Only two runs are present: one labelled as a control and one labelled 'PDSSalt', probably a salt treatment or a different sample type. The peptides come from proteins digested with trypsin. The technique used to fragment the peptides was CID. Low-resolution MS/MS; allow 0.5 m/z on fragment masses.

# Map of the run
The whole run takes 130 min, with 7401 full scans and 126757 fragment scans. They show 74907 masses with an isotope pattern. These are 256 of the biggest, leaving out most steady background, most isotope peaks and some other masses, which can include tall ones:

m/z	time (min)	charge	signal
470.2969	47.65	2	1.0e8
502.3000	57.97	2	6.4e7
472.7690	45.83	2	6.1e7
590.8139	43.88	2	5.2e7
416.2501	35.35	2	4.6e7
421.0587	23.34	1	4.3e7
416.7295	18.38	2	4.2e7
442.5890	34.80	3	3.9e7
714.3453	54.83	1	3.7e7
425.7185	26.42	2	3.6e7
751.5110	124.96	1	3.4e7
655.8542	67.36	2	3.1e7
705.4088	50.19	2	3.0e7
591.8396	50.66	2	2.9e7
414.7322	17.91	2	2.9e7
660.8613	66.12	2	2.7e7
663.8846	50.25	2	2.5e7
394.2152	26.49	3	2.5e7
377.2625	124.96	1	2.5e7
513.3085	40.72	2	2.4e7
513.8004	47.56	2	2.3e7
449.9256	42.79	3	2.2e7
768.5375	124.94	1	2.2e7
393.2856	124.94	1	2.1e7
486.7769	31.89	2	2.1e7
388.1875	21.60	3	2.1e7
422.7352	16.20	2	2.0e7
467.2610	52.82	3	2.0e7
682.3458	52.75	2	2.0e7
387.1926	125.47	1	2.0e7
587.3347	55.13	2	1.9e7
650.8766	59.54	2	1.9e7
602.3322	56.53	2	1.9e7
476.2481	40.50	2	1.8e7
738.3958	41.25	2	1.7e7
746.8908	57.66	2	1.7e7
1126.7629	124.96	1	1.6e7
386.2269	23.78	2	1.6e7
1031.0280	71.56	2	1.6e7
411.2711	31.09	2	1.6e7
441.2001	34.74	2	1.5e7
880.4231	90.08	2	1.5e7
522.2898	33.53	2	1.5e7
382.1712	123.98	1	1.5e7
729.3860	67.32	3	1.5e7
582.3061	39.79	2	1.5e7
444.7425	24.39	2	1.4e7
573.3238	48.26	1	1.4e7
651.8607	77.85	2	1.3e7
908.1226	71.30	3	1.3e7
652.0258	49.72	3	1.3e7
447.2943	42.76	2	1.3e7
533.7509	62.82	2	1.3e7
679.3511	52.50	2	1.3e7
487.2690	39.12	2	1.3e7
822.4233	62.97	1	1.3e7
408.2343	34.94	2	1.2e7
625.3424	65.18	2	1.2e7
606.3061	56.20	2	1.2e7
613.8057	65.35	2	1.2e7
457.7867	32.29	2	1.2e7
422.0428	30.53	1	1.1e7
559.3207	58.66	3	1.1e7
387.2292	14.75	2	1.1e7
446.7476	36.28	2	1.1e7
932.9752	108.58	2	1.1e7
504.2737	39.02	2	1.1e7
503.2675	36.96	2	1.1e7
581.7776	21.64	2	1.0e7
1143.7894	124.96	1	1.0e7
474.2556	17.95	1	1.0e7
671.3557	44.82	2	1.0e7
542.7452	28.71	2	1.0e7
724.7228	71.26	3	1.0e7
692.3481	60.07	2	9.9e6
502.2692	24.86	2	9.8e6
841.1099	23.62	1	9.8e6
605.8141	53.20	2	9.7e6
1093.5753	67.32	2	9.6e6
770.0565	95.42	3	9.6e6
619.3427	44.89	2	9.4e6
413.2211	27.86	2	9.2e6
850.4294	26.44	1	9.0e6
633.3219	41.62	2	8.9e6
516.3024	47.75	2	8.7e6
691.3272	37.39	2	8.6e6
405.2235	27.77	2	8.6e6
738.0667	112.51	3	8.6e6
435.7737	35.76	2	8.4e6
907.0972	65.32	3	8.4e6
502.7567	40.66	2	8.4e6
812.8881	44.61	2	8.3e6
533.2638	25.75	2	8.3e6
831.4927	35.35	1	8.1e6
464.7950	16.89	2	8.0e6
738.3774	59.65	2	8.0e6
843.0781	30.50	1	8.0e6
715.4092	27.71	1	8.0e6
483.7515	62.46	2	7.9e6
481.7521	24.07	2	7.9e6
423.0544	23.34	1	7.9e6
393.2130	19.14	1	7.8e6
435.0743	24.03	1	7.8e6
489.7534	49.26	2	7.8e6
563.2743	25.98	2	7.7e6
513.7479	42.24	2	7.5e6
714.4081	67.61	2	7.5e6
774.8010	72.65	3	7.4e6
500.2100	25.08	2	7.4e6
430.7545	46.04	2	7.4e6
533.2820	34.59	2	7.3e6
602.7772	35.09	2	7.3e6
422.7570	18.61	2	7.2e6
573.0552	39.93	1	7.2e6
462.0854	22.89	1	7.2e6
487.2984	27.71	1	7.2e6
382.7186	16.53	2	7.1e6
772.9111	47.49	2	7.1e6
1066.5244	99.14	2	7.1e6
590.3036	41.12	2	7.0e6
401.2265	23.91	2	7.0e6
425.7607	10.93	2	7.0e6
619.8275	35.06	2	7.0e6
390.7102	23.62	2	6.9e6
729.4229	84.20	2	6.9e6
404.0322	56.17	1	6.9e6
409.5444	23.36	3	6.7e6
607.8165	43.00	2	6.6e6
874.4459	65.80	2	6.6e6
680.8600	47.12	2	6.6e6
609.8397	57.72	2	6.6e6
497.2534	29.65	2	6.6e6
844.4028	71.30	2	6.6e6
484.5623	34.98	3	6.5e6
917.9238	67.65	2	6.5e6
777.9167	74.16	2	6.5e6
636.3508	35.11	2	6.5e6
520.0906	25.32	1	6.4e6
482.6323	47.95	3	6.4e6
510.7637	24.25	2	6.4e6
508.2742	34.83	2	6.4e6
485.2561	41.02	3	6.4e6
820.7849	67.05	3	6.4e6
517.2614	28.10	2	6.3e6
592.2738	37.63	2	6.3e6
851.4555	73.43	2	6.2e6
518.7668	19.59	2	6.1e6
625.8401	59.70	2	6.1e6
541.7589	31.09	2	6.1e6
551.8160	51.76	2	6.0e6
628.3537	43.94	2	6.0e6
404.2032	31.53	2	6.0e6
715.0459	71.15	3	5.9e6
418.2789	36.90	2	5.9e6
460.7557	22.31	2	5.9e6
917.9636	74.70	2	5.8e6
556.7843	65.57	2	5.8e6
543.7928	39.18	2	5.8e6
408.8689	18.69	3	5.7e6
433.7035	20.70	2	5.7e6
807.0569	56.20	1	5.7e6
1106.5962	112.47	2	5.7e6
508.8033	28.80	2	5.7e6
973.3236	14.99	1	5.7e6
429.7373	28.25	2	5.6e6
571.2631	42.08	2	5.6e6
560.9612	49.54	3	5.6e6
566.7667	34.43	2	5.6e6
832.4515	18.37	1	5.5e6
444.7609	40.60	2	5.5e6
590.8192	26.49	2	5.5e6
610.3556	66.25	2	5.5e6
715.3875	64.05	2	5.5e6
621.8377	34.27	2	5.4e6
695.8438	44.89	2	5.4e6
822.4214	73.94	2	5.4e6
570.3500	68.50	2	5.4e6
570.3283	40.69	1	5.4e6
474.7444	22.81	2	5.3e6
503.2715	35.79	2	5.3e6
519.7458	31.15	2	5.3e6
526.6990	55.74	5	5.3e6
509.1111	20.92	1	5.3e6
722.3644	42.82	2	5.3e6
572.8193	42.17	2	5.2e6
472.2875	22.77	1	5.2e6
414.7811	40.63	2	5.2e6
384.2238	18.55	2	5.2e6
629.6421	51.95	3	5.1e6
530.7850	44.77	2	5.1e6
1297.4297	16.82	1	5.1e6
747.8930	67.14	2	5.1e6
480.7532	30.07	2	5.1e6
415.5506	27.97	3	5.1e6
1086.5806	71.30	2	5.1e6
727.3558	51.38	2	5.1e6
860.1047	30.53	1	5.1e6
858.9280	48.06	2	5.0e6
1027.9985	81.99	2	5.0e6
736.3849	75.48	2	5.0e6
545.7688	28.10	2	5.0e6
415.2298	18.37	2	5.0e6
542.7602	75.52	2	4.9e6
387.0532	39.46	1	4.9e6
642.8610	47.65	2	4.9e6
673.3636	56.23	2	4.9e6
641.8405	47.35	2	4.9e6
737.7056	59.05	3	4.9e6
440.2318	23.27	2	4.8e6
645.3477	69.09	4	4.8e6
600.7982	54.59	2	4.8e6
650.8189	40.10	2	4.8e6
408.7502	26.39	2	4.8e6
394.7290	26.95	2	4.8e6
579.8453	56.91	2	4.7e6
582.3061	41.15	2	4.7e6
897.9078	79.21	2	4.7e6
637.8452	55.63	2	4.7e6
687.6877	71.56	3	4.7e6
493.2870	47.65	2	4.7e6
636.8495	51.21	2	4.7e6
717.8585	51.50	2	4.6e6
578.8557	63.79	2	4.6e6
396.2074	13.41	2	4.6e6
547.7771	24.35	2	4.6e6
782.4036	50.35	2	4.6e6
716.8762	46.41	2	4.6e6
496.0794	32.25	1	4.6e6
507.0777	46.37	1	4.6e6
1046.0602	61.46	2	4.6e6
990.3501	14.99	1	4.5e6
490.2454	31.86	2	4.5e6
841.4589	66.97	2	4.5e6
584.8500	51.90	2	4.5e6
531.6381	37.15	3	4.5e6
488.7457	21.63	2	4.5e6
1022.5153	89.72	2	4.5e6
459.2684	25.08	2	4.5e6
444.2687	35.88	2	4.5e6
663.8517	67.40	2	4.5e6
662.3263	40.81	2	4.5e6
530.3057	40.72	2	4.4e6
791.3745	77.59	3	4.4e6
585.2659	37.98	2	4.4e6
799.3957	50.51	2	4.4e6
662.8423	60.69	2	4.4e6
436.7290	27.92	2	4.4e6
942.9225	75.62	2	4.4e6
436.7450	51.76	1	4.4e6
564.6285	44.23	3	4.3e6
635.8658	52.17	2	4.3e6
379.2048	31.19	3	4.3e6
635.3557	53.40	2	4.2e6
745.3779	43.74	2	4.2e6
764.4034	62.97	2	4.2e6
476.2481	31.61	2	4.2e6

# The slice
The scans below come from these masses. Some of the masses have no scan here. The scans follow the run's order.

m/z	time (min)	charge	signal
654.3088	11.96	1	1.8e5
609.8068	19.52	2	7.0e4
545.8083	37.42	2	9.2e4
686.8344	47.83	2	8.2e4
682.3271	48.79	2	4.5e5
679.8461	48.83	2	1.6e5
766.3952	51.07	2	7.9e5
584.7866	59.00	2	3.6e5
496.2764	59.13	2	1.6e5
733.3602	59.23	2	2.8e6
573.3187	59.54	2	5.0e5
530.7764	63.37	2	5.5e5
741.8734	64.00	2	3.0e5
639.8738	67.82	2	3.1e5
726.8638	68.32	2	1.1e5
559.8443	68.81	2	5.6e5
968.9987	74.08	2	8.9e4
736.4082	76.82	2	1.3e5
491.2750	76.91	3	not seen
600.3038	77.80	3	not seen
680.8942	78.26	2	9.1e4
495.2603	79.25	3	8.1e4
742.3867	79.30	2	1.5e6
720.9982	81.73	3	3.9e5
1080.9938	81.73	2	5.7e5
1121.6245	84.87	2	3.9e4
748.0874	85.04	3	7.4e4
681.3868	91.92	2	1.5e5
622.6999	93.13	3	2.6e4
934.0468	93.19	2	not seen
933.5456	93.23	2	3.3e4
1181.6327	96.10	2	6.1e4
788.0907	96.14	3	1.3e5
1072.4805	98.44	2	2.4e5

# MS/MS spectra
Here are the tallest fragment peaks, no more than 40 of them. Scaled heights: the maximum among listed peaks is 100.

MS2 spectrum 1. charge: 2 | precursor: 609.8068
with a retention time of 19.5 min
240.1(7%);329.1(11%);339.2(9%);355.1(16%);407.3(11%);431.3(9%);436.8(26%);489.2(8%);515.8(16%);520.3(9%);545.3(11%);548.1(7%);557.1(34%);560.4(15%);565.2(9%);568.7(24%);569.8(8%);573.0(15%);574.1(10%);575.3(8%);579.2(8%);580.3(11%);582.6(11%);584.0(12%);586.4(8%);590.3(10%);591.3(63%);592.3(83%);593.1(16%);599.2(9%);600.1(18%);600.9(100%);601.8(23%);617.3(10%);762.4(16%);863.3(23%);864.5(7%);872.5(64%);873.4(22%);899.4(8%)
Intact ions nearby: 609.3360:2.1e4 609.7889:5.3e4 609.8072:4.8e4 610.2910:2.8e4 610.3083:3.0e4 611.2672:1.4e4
Likeliest peptide: STSAPSAGAGSAVR (90%)
Peak identities: 329.1 is b4-18; 436.8 is y10(2+); 489.2 is y5; 515.8 is y12(2+); 560.4 is y6; 600.9 is prec-18(2+); 617.3 is y7; 872.5 is y10; 873.4 is y10 13C

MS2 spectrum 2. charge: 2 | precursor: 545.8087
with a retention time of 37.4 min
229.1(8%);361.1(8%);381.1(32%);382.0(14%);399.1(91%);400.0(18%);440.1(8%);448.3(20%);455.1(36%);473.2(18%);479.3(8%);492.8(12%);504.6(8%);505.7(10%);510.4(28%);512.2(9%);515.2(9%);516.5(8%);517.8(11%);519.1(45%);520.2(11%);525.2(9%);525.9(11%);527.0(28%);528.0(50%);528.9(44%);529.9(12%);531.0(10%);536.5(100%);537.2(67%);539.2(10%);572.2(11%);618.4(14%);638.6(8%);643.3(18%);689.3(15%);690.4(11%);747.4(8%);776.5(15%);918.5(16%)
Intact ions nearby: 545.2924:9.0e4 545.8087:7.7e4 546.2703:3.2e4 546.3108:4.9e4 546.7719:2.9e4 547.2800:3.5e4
Likeliest peptide: ATAASAVASLTK (99%)
Peak identities: 361.1 is y3; 448.3 is y4; 455.1 is b6-18; 473.2 is b6; 510.4 is y11(2+); 519.1 is y5; 520.2 is y5 13C; 536.5 is prec-18(2+); 572.2 is b7; 618.4 is y6; 643.3 is b8; 689.3 is y7; 776.5 is y8; 918.5 is y10

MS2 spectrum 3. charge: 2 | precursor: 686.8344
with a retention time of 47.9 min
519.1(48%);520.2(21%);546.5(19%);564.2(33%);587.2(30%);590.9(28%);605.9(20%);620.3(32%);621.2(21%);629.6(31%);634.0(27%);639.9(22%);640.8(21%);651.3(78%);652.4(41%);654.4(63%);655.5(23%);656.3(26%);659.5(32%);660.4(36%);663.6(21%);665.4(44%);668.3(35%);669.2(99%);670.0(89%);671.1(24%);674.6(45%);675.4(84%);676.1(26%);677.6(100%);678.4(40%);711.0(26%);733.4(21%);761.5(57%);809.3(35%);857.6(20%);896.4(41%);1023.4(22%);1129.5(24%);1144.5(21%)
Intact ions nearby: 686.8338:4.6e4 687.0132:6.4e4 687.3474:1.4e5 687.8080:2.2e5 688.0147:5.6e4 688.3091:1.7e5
Likeliest peptide: SYVTLSAEYDPK (90%)
Peak identities: 564.2 is b5; 651.3 is y5 or b6; 677.6 is prec-18(2+); 809.3 is y7; 1023.4 is y9; 1129.5 is b10

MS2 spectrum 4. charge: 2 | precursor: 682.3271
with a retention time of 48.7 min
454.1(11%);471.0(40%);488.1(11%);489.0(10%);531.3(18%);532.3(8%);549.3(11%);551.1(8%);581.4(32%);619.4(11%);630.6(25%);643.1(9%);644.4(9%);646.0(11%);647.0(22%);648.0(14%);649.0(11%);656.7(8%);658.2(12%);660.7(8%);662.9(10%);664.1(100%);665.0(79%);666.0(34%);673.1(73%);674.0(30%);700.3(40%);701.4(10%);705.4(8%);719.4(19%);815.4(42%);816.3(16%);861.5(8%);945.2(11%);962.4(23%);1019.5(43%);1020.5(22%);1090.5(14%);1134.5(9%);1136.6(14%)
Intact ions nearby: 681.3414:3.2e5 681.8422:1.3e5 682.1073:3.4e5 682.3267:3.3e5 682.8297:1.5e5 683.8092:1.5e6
Likeliest peptide: TTAAGFDPDALER (99%)
Peak identities: 488.1 is y4; 531.3 is b6-18; 532.3 is b6-18 13C; 549.3 is b6; 581.4 is y11(2+); 673.1 is prec-18(2+); 700.3 is y6; 701.4 is y6 13C; 815.4 is y7; 816.3 is y7 13C; 962.4 is y8; 1019.5 is y9; 1020.5 is y9 13C; 1090.5 is y10

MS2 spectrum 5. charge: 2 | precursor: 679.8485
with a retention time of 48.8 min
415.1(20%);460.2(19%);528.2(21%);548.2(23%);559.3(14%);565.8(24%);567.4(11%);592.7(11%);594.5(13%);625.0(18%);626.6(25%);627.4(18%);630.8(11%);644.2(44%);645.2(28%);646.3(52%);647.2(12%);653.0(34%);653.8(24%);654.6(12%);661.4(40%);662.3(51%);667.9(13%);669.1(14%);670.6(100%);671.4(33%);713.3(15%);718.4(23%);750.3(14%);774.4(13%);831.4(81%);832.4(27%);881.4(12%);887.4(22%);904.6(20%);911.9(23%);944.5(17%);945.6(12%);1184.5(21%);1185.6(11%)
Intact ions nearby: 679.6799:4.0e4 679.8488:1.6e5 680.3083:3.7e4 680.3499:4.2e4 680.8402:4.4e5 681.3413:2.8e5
Likeliest peptide: GIDEIGQSVDAVR (99%)
Peak identities: 415.1 is b4; 460.2 is y4; 528.2 is b5; 559.3 is y5; 646.3 is y6; 647.2 is y6 13C; 670.6 is prec-18(2+); 713.3 is b7; 774.4 is y7; 831.4 is y8; 832.4 is y8 13C; 881.4 is b9-18; 944.5 is y9; 945.6 is y9 13C; 1184.5 is b12; 1185.6 is b12 13C

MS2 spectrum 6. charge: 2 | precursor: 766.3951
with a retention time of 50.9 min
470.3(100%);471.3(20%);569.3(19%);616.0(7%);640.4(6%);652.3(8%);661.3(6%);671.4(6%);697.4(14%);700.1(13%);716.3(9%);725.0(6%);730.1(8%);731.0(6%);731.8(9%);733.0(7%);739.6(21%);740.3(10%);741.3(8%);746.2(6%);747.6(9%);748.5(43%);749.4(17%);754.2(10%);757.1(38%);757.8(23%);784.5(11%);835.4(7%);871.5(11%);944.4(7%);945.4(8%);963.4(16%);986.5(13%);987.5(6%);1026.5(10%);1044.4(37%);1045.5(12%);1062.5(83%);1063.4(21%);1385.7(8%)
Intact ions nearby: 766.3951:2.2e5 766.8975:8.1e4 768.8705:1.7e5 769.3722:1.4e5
Likeliest peptide: LDTSEDSSGAVPLLK (99%)
Peak identities: 470.3 is y4; 471.3 is y4 13C; 569.3 is y5; 640.4 is y6; 652.3 is y13(2+); 661.3 is b6; 697.4 is y7; 757.1 is prec-18(2+); 784.5 is y8; 835.4 is b8; 871.5 is y9; 945.4 is b10-18; 963.4 is b10; 986.5 is y10; 987.5 is y10 13C; 1044.4 is b11-18; 1045.5 is b11-18 13C; 1062.5 is b11; 1063.4 is b11 13C; 1385.7 is b14

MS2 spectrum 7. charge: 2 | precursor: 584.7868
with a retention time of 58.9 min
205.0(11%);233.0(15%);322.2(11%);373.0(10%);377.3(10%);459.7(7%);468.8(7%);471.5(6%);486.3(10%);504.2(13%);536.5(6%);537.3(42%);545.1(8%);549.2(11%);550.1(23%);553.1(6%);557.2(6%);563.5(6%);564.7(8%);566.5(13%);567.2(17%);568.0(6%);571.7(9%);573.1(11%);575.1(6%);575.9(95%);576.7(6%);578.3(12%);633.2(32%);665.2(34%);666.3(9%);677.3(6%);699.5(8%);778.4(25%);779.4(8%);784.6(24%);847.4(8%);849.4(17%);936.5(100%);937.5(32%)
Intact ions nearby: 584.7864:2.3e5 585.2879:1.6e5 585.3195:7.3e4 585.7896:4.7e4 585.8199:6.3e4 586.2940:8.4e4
Likeliest peptide: TMSALDEVFR (99%)
Peak identities: 205.0 is a2; 233.0 is b2; 322.2 is y2; 373.0 is b4-18; 459.7 is y8-18(2+); 468.8 is y8(2+); 486.3 is b5-18; 504.2 is b5; 575.9 is prec-18(2+); 665.2 is y5; 666.3 is y5 13C; 778.4 is y6; 779.4 is y6 13C; 847.4 is b8; 849.4 is y7; 936.5 is y8; 937.5 is y8 13C

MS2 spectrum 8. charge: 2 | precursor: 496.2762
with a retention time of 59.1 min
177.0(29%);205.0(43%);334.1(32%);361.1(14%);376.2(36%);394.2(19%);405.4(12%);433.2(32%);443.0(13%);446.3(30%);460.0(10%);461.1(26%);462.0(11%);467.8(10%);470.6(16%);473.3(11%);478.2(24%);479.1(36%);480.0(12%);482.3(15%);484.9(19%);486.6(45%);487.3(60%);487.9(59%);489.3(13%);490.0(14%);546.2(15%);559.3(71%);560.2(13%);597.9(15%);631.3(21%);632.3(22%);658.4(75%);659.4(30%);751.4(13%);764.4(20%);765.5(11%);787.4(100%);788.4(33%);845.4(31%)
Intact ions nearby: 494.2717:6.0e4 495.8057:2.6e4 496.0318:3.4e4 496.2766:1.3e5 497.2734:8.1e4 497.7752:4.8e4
Likeliest peptide: GFEVIDAIK (45%); or GFEVIDALK (45%)
The I/L forms fit the peaks equally well.
Peak identities (best match): 177.0 is a2; 205.0 is b2; 334.1 is b3; 394.2 is y7(2+); 433.2 is b4; 446.3 is y4; 467.8 is y8(2+); 487.3 is prec-18(2+); 546.2 is b5; 559.3 is y5; 560.2 is y5 13C; 658.4 is y6; 659.4 is y6 13C; 787.4 is y7; 788.4 is y7 13C; 845.4 is b8

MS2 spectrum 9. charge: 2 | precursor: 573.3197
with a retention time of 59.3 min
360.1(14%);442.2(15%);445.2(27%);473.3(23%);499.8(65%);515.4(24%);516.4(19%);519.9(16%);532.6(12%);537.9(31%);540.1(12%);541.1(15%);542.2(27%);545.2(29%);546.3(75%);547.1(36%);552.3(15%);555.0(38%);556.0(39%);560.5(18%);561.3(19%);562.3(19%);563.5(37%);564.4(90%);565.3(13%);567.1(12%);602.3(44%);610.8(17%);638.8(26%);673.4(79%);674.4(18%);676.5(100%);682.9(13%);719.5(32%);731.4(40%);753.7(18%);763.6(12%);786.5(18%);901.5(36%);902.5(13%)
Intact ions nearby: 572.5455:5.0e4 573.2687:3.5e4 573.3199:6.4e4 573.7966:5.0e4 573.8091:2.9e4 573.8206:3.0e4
Likeliest peptide: FPDIASVQLR (95%)
Peak identities: 360.1 is b3; 445.2 is a4; 473.3 is b4; 499.8 is y9(2+); 515.4 is y4; 564.4 is prec-18(2+); 602.3 is y5; 673.4 is y6; 674.4 is y6 13C; 786.5 is y7; 901.5 is y8; 902.5 is y8 13C

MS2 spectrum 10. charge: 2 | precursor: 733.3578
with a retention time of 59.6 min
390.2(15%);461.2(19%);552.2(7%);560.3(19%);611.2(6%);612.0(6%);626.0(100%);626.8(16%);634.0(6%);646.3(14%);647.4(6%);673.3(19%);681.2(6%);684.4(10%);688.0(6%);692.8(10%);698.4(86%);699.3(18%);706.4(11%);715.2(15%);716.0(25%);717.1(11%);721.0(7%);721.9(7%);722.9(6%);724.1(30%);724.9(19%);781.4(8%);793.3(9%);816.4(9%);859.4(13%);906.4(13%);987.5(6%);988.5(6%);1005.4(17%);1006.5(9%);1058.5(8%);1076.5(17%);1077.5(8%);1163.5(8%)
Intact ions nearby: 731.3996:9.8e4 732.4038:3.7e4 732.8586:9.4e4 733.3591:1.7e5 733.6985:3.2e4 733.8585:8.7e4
Likeliest peptide: DEYAQWIVASQR (99%)
Peak identities: 390.2 is y3; 461.2 is y4 or b4-18; 560.3 is y5; 611.2 is y10(2+); 673.3 is y6; 793.3 is b6; 859.4 is y7; 906.4 is b7; 987.5 is y8; 1005.4 is b8; 1006.5 is b8 13C; 1076.5 is b9; 1077.5 is b9 13C; 1163.5 is b10

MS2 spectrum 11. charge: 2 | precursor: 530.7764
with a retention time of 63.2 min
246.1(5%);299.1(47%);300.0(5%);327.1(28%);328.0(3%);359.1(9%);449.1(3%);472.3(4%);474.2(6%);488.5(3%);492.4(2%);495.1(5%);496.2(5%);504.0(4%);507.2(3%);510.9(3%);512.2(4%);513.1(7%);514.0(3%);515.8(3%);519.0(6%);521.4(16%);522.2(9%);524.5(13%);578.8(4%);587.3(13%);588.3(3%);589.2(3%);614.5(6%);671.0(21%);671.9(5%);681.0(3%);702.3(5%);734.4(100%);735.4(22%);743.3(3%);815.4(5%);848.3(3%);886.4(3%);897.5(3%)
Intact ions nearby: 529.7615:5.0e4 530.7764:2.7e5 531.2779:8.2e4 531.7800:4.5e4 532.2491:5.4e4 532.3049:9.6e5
Likeliest peptide: YYFDLIAR (99%)
Peak identities: 246.1 is y2; 299.1 is a2; 327.1 is b2; 359.1 is y3; 472.3 is y4; 474.2 is b3; 587.3 is y5; 588.3 is y5 13C; 589.2 is b4; 702.3 is b5; 734.4 is y6; 735.4 is y6 13C; 815.4 is b6; 886.4 is b7; 897.5 is y7

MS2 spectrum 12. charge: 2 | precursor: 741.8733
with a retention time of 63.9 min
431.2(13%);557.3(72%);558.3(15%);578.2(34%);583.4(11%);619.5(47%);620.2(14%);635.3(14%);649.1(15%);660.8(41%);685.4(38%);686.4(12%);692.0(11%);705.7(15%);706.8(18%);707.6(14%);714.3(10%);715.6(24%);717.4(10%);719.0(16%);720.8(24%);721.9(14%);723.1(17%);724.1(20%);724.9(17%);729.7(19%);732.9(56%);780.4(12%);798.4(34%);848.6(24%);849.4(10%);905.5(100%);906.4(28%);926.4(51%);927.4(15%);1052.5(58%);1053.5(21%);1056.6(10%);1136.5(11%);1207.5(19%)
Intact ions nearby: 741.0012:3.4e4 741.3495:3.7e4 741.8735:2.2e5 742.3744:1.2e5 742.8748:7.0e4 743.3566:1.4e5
Likeliest peptide: GEMLFGYQPLATR (99%)
Peak identities: 431.2 is b4; 557.3 is y5; 558.3 is y5 13C; 578.2 is b5; 583.4 is y10(2+); 635.3 is b6; 649.1 is y11(2+); 685.4 is y6; 686.4 is y6 13C; 732.9 is prec-18(2+); 798.4 is b7; 905.5 is y8; 906.4 is y8 13C; 926.4 is b8; 927.4 is b8 13C; 1052.5 is y9; 1053.5 is y9 13C; 1136.5 is b10; 1207.5 is b11

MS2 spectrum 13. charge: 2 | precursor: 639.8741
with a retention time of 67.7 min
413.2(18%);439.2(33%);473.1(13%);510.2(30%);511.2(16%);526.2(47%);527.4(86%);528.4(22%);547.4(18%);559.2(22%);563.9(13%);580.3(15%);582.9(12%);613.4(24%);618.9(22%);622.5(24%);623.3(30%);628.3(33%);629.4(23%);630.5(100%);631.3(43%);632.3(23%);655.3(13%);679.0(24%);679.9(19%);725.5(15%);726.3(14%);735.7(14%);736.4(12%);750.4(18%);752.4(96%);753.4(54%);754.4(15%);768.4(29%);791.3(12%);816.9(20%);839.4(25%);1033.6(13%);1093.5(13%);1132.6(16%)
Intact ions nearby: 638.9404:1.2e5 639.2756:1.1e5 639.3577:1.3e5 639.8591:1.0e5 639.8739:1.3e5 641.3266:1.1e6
Likeliest peptide: unknown

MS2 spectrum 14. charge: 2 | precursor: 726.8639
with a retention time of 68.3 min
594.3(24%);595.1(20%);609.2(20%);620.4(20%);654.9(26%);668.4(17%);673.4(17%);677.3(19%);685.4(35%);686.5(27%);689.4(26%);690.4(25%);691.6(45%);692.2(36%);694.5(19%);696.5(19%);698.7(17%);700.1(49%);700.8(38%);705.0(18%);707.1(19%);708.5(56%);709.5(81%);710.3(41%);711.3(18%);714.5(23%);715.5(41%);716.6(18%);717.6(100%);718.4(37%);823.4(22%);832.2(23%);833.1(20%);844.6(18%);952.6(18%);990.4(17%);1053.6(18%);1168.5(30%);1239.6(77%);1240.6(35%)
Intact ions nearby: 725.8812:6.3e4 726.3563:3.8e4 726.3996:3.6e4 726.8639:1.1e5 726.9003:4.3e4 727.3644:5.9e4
Likeliest peptide: NVADTELTDLFSK (99%)
Peak identities: 609.2 is y5; 620.4 is y11(2+); 710.3 is y6; 711.3 is y6 13C; 717.6 is prec-18(2+); 823.4 is y7; 952.6 is y8; 1053.6 is y9; 1168.5 is y10; 1239.6 is y11; 1240.6 is y11 13C

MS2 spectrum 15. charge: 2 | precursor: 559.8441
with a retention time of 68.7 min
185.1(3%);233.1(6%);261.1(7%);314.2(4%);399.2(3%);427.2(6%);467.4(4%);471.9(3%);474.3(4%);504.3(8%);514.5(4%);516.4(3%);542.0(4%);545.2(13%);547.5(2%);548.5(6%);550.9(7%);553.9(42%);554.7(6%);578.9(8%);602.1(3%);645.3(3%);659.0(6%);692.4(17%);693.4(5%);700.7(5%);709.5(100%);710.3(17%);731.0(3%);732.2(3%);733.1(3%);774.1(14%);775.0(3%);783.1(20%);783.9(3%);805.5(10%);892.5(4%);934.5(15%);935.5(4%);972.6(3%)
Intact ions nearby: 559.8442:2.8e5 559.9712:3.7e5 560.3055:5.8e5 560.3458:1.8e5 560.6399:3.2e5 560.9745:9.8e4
Likeliest peptide: LAEIFATIIK (99%)
Peak identities: 185.1 is b2; 314.2 is b3; 399.2 is a4; 427.2 is b4; 474.3 is y4; 545.2 is y5; 550.9 is prec-18(2+); 645.3 is b6; 692.4 is y6; 693.4 is y6 13C; 805.5 is y7; 934.5 is y8; 935.5 is y8 13C; 972.6 is b9

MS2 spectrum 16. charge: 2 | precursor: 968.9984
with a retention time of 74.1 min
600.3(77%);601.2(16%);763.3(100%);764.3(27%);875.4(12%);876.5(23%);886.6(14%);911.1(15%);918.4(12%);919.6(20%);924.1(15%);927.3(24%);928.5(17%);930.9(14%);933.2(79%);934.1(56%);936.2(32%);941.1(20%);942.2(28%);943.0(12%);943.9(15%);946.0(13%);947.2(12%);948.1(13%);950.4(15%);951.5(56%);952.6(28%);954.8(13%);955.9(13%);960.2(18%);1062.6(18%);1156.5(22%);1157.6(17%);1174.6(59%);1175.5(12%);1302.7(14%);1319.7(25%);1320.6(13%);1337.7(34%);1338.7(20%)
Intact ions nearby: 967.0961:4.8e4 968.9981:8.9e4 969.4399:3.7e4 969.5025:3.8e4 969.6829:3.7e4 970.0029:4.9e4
Likeliest peptide: GTVVFVANSWIYPNVDR (90%)
Peak identities: 600.3 is y5; 601.2 is y5 13C; 763.3 is y6; 764.3 is y6 13C; 875.4 is b9; 876.5 is y7; 960.2 is prec-18(2+); 1062.6 is y8; 1174.6 is b11; 1175.5 is b11 13C; 1319.7 is b12-18; 1337.7 is b12; 1338.7 is b12 13C

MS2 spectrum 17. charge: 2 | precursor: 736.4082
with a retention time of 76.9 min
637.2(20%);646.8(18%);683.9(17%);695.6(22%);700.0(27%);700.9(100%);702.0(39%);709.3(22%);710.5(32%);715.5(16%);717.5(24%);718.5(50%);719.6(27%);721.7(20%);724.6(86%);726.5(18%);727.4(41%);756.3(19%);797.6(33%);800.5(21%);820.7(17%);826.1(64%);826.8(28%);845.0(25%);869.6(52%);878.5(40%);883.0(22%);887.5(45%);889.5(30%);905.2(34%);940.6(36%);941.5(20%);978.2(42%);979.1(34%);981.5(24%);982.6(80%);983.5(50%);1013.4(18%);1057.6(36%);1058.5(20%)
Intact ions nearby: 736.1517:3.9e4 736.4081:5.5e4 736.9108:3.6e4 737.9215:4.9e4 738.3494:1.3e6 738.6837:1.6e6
Likeliest peptide: SGAAQGLSEVLAALGK (90%)
Peak identities: 727.4 is prec-18(2+); 800.5 is y8; 887.5 is y9; 1013.4 is b11; 1057.6 is y11; 1058.5 is y11 13C

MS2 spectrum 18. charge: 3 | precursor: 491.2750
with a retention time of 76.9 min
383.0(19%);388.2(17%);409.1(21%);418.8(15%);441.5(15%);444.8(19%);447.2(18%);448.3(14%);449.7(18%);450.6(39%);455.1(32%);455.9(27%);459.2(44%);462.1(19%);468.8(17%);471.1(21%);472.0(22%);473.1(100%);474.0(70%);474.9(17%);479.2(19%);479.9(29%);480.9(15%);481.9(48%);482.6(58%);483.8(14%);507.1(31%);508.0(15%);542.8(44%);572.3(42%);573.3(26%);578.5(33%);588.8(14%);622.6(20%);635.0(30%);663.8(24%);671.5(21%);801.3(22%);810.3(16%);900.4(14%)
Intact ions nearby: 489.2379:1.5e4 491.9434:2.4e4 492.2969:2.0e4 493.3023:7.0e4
Likeliest peptide: SGAAQGLSEVLAALGK (90%)
Peak identities: 388.2 is y4; 450.6 is b10(2+); 455.1 is b6-17; 459.2 is y5; 507.1 is b11(2+); 542.8 is b12(2+); 572.3 is y6; 578.5 is b13(2+); 635.0 is b14(2+); 671.5 is y7; 801.3 is b9; 900.4 is b10

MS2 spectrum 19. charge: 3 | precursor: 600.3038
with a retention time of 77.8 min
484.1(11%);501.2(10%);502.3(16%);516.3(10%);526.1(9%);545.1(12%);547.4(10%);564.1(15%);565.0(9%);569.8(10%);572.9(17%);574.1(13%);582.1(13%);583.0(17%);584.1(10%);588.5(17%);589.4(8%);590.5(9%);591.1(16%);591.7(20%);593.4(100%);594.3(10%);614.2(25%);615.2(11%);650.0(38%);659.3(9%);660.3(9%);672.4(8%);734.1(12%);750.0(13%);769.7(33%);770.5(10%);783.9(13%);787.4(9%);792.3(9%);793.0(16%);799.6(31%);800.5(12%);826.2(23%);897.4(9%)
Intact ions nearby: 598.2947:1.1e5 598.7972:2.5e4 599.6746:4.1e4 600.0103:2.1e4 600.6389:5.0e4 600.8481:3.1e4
Likeliest peptide: ADAENLPGPFDGLDVLR (99%)
Peak identities: 501.2 is b5; 502.3 is y4; 516.3 is y9(2+); 593.4 is y11(2+); 614.2 is b6; 650.0 is y12(2+); 672.4 is y6; 787.4 is y7

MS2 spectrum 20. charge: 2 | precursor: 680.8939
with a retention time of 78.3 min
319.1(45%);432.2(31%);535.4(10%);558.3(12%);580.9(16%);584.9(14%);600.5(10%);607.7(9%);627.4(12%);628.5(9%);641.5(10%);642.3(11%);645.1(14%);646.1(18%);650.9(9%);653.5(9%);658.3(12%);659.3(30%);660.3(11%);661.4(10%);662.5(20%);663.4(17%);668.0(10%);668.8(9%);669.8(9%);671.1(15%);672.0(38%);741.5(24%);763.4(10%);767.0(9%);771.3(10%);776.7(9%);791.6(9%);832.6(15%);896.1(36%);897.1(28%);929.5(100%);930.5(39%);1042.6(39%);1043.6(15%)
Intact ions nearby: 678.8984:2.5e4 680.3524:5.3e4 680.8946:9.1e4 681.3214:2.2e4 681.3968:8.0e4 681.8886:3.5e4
Likeliest peptide: NGFLPALLSLSTK (90%)
Peak identities: 319.1 is b3; 432.2 is b4; 535.4 is y5; 672.0 is prec-18(2+); 832.6 is y8; 929.5 is y9; 930.5 is y9 13C; 1042.6 is y10; 1043.6 is y10 13C

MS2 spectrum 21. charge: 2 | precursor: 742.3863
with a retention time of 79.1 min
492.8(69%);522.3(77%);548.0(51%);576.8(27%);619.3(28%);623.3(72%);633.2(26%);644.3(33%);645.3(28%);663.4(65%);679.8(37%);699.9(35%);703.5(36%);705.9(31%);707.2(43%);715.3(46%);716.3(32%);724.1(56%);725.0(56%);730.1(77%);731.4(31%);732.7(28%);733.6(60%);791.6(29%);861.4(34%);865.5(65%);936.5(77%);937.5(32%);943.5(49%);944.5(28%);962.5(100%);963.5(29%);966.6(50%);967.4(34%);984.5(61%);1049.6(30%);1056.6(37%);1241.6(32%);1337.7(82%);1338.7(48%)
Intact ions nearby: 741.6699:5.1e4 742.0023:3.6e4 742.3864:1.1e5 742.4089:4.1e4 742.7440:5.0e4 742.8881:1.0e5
Likeliest peptide: SAFELAEITEFVK (99%)
Peak identities: 522.3 is y4; 619.3 is b6; 623.3 is y5; 663.4 is y11(2+); 733.6 is prec-18(2+); 861.4 is b8; 865.5 is y7; 936.5 is y8; 937.5 is y8 13C; 962.5 is b9; 963.5 is b9 13C; 1049.6 is y9; 1337.7 is b12; 1338.7 is b12 13C

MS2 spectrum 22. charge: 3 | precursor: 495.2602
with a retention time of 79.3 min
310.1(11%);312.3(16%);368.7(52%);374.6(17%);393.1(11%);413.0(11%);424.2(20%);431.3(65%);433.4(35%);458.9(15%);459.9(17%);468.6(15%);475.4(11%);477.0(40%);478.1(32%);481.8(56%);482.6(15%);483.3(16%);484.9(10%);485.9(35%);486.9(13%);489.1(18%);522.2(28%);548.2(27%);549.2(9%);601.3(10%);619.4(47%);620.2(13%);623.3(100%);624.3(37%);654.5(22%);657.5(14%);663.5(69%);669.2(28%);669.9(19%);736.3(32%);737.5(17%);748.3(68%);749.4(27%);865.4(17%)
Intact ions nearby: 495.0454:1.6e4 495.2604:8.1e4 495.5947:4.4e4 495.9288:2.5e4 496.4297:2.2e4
The same neutral mass as scan 21, in a different charge state and at about the same time. Recurring here: that scan's y4, y5, y7 and y11(2+).
Likeliest peptide: SAFELAEITEFVK (99%)
Peak identities: 310.1 is b6(2+); 312.3 is y5(2+); 368.7 is y6(2+); 374.6 is b7(2+); 393.1 is y3; 424.2 is y7-18(2+); 431.3 is b8(2+); 433.4 is y7(2+); 468.6 is y8(2+); 481.8 is b9(2+); 522.2 is y4; 548.2 is b5; 549.2 is b5 13C; 623.3 is y5; 624.3 is y5 13C; 654.5 is y11-18(2+); 663.5 is y11(2+); 669.2 is b12(2+); 736.3 is y6; 737.5 is y6 13C; 748.3 is b7; 749.4 is b7 13C; 865.4 is y7

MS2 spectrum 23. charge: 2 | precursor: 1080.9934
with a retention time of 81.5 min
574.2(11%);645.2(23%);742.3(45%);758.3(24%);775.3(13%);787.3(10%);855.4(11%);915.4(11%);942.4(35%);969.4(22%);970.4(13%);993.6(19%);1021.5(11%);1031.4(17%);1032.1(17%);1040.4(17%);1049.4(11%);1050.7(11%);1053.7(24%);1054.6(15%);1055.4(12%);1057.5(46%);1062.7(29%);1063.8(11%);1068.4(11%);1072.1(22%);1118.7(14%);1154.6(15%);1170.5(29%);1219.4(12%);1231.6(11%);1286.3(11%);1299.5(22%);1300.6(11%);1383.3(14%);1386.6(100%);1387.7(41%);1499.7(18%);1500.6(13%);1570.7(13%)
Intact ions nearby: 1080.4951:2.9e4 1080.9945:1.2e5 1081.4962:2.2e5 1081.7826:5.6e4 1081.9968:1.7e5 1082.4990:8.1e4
Likeliest peptide: QAFDEAISELDSLSEESYK (99%)
Peak identities: 574.2 is b5-17; 645.2 is b6-17; 742.3 is y6; 758.3 is b7-17; 775.3 is b7; 855.4 is y7; 942.4 is y8; 1040.4 is y9-17; 1057.5 is y9; 1072.1 is prec-18(2+); 1170.5 is y10; 1219.4 is b11; 1299.5 is y11; 1300.6 is y11 13C; 1386.6 is y12; 1387.7 is y12 13C; 1499.7 is y13; 1500.6 is y13 13C; 1570.7 is y14

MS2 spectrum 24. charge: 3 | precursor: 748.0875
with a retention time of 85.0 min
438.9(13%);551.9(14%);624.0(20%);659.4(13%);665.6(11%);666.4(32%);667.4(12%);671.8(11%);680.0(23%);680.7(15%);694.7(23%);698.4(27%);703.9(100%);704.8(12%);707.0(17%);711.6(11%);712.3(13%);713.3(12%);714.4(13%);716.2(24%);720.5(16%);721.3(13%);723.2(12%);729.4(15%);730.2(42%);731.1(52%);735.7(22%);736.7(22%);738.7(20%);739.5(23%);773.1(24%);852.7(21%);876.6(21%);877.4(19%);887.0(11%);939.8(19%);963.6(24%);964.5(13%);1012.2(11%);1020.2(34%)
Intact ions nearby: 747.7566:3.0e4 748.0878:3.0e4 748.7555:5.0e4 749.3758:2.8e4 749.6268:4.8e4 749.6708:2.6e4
Likeliest peptide: AVDAIDLNLASGPEPLPLPALR (90%)
Peak identities: 438.9 is y8(2+); 551.9 is y10(2+); 624.0 is y12(2+); 659.4 is y13(2+); 666.4 is y6; 667.4 is y6 13C; 698.4 is b7; 716.2 is y14(2+); 773.1 is y15(2+); 876.6 is y8; 887.0 is y17(2+)

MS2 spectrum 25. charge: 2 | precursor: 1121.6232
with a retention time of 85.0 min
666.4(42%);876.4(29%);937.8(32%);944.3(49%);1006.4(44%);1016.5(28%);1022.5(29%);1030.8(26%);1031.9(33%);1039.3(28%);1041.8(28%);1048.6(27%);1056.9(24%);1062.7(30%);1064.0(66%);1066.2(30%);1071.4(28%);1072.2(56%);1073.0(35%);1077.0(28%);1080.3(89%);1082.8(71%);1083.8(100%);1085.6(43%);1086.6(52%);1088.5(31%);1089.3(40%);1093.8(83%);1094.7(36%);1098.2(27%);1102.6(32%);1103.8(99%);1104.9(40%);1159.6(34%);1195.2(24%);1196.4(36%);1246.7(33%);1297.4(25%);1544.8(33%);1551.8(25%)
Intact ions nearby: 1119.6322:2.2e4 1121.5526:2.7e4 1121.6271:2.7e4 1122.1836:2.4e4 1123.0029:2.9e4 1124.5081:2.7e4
Likeliest peptide: AVDAIDLNLASGPEPLPLPALR (90%)
Peak identities: 666.4 is y6; 876.4 is y8; 1077.0 is y21-18(2+); 1102.6 is y10; 1159.6 is y11; 1246.7 is y12; 1544.8 is y15

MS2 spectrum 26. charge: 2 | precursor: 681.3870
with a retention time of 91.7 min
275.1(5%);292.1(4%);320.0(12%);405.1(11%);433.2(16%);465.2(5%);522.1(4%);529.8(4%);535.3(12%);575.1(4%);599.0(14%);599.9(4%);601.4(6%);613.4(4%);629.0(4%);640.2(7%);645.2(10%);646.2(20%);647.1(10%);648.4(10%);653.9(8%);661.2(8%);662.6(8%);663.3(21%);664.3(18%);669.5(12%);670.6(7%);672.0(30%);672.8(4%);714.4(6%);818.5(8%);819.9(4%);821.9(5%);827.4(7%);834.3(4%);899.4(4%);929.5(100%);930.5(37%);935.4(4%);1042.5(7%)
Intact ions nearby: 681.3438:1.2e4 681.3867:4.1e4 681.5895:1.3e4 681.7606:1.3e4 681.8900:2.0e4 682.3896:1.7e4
Compared with scan 20, the neutral mass is about 0.99 Da heavier. Shared peaks include scan 20's y5, y9 and y10.
Likeliest peptide: N[+0.9840]GFLPALLSLSTK (95%)
Peak identities: 292.1 is a3; 320.0 is b3; 405.1 is a4; 433.2 is b4; 465.2 is y9(2+); 535.3 is y5; 601.4 is b6; 648.4 is y6; 672.0 is prec-18(2+); 714.4 is b7; 827.4 is b8; 929.5 is y9; 930.5 is y9 13C; 1042.5 is y10

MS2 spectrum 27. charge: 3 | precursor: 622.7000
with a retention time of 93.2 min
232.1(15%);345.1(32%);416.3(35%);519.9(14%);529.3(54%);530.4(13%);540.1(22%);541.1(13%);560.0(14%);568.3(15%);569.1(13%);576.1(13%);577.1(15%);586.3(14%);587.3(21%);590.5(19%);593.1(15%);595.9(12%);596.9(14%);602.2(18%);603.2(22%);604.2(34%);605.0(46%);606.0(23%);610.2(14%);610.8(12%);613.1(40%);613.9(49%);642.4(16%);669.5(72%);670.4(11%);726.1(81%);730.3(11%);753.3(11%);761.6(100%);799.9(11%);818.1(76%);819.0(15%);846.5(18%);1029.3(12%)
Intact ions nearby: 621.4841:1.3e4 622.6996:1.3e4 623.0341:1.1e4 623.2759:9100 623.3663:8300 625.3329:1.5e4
Likeliest peptide: FGSPVLNLPEVAIIALGR (90%)
Peak identities: 232.1 is y2; 345.1 is y3; 416.3 is y4; 519.9 is y10(2+); 529.3 is y5; 530.4 is y5 13C; 613.1 is b12(2+); 642.4 is y6; 669.5 is b13(2+); 726.1 is b14(2+); 761.6 is b15(2+); 818.1 is b16(2+); 846.5 is b17(2+)

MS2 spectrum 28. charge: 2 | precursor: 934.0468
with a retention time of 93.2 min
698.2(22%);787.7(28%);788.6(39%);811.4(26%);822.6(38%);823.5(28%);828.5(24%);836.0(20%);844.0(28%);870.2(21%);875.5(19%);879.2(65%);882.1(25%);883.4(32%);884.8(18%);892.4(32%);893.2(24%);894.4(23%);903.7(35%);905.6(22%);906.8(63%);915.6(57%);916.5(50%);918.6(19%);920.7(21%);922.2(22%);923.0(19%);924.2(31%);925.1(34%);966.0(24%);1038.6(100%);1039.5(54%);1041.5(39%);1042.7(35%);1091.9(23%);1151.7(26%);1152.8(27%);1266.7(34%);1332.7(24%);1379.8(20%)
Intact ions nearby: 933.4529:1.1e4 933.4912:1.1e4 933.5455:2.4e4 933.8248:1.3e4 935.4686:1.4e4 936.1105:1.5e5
Likeliest peptide: FGSPVLNLPEVAIIALGR with an M+1 precursor (30%)
Peak identities: 698.2 is b7-17; 811.4 is b8-17; 828.5 is b8; 924.2 is prec-18(2+); 1038.6 is y10; 1039.5 is y10 13C; 1151.7 is y11

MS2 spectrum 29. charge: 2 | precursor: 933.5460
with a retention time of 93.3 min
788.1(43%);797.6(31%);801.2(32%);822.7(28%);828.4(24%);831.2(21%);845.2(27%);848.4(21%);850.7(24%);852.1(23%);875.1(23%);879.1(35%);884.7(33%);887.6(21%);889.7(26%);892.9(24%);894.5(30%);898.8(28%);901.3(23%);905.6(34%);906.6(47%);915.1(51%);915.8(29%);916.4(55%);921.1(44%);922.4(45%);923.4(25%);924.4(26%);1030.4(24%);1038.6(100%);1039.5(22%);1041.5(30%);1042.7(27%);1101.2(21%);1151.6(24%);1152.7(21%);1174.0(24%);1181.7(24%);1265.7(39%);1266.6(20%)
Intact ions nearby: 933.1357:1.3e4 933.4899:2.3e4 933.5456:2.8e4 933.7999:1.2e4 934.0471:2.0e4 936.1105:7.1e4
Likeliest peptide: FGSPVLNLPEVAIIALGR (90%)
Peak identities: 788.1 is y15(2+); 828.4 is b8; 1038.6 is y10; 1039.5 is y10 13C; 1151.6 is y11; 1152.7 is y11 13C; 1265.7 is y12; 1266.6 is y12 13C

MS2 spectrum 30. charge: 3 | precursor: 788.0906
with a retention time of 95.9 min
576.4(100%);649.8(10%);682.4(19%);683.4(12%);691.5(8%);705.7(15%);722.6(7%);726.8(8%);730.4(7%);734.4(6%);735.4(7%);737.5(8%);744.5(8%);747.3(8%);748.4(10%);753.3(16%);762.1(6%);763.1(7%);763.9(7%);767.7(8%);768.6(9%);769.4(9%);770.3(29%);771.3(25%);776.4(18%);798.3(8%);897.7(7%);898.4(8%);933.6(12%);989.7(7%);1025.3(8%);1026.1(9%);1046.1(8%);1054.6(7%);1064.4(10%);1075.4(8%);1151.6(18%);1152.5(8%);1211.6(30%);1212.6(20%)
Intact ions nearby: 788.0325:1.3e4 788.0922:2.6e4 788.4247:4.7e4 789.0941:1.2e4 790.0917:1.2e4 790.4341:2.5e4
Likeliest peptide: NVVALADAYFFPPFQPSLLPR (99%)
Peak identities: 576.4 is y10(2+); 649.8 is y11(2+); 682.4 is y6; 933.6 is y16(2+); 1046.1 is b19(2+); 1054.6 is y9; 1064.4 is b10; 1075.4 is y19(2+); 1151.6 is y10; 1152.5 is y10 13C; 1211.6 is b11; 1212.6 is b11 13C

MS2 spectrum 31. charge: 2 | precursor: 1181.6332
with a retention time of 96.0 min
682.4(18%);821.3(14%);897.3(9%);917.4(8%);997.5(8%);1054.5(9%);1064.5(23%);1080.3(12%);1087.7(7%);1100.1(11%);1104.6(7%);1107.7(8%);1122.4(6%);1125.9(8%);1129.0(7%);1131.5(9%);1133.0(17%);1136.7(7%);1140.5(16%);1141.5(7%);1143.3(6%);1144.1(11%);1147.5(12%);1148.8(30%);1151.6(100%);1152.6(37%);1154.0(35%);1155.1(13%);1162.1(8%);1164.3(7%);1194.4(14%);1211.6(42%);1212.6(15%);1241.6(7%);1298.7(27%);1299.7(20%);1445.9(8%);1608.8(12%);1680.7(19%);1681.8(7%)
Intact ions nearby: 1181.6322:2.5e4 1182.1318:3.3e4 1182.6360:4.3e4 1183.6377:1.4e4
The same neutral mass as scan 30, in a different charge state and at about the same time. Shared peaks include that scan's b10, b11, y6, y9 and y10.
Likeliest peptide: NVVALADAYFFPPFQPSLLPR (90%)
Peak identities: 682.4 is y6; 917.4 is b9; 1054.5 is y9; 1064.5 is b10; 1151.6 is y10; 1152.6 is y10 13C; 1194.4 is b11-17; 1211.6 is b11; 1212.6 is b11 13C; 1298.7 is y11; 1299.7 is y11 13C; 1445.9 is y12; 1608.8 is y13; 1680.7 is b15; 1681.8 is b15 13C

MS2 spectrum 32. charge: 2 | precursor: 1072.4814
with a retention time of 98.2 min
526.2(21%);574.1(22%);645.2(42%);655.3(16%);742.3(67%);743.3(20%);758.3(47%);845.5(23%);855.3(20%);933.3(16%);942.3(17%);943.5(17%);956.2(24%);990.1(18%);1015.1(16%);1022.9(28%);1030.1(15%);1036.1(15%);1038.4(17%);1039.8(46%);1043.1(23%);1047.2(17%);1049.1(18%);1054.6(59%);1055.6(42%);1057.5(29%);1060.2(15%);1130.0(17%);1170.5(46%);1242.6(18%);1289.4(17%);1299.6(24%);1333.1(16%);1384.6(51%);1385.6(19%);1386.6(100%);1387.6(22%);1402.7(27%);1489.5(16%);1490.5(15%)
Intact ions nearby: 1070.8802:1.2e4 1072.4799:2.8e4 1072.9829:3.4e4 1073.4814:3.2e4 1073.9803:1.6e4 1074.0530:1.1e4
Relative to scan 23, this peptide measures about 17.02 Da lighter. Shared peaks include scan 23's y6, y7, y8, y9, y10, y11 and y12. Moved by the same mass: scan 23's b7 to 758.3.
Likeliest peptide: [-17.0265]-QAFDEAISELDSLSEESYK (99%)
Peak identities: 526.2 is y4; 574.1 is b5; 645.2 is b6; 655.3 is y5; 742.3 is y6; 743.3 is y6 13C; 758.3 is b7; 845.5 is b8; 855.3 is y7; 942.3 is y8; 1057.5 is y9; 1170.5 is y10; 1289.4 is b12; 1299.6 is y11; 1384.6 is b13-18; 1386.6 is y12; 1387.6 is y12 13C; 1402.7 is b13; 1489.5 is b14; 1490.5 is b14 13C

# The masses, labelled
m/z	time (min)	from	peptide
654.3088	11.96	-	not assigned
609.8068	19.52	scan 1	STSAPSAGAGSAVR
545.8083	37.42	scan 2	ATAASAVASLTK
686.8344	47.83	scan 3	SYVTLSAEYDPK
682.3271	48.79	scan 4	TTAAGFDPDALER
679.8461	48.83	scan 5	GIDEIGQSVDAVR
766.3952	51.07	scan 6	LDTSEDSSGAVPLLK
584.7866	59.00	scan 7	TMSALDEVFR
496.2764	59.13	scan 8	GFEVIDAIK (I or L uncertain)
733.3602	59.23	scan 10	DEYAQWIVASQR
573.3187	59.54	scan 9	FPDIASVQLR
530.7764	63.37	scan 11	YYFDLIAR
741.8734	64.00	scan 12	GEMLFGYQPLATR
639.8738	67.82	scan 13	not assigned
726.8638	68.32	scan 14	NVADTELTDLFSK
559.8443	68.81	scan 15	LAEIFATIIK
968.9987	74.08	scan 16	GTVVFVANSWIYPNVDR
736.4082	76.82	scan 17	SGAAQGLSEVLAALGK
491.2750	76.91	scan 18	SGAAQGLSEVLAALGK
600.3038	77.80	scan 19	ADAENLPGPFDGLDVLR
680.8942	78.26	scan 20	NGFLPALLSLSTK
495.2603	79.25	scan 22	SAFELAEITEFVK
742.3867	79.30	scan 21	SAFELAEITEFVK
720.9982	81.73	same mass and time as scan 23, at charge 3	QAFDEAISELDSLSEESYK
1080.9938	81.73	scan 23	QAFDEAISELDSLSEESYK
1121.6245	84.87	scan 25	AVDAIDLNLASGPEPLPLPALR
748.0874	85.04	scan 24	AVDAIDLNLASGPEPLPLPALR
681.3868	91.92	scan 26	N[+0.9840]GFLPALLSLSTK
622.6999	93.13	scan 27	FGSPVLNLPEVAIIALGR
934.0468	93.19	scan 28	FGSPVLNLPEVAIIALGR with an M+1 precursor (only a guess)
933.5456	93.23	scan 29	FGSPVLNLPEVAIIALGR
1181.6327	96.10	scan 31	NVVALADAYFFPPFQPSLLPR
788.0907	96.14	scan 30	NVVALADAYFFPPFQPSLLPR
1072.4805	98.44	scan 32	[-17.0265]-QAFDEAISELDSLSEESYK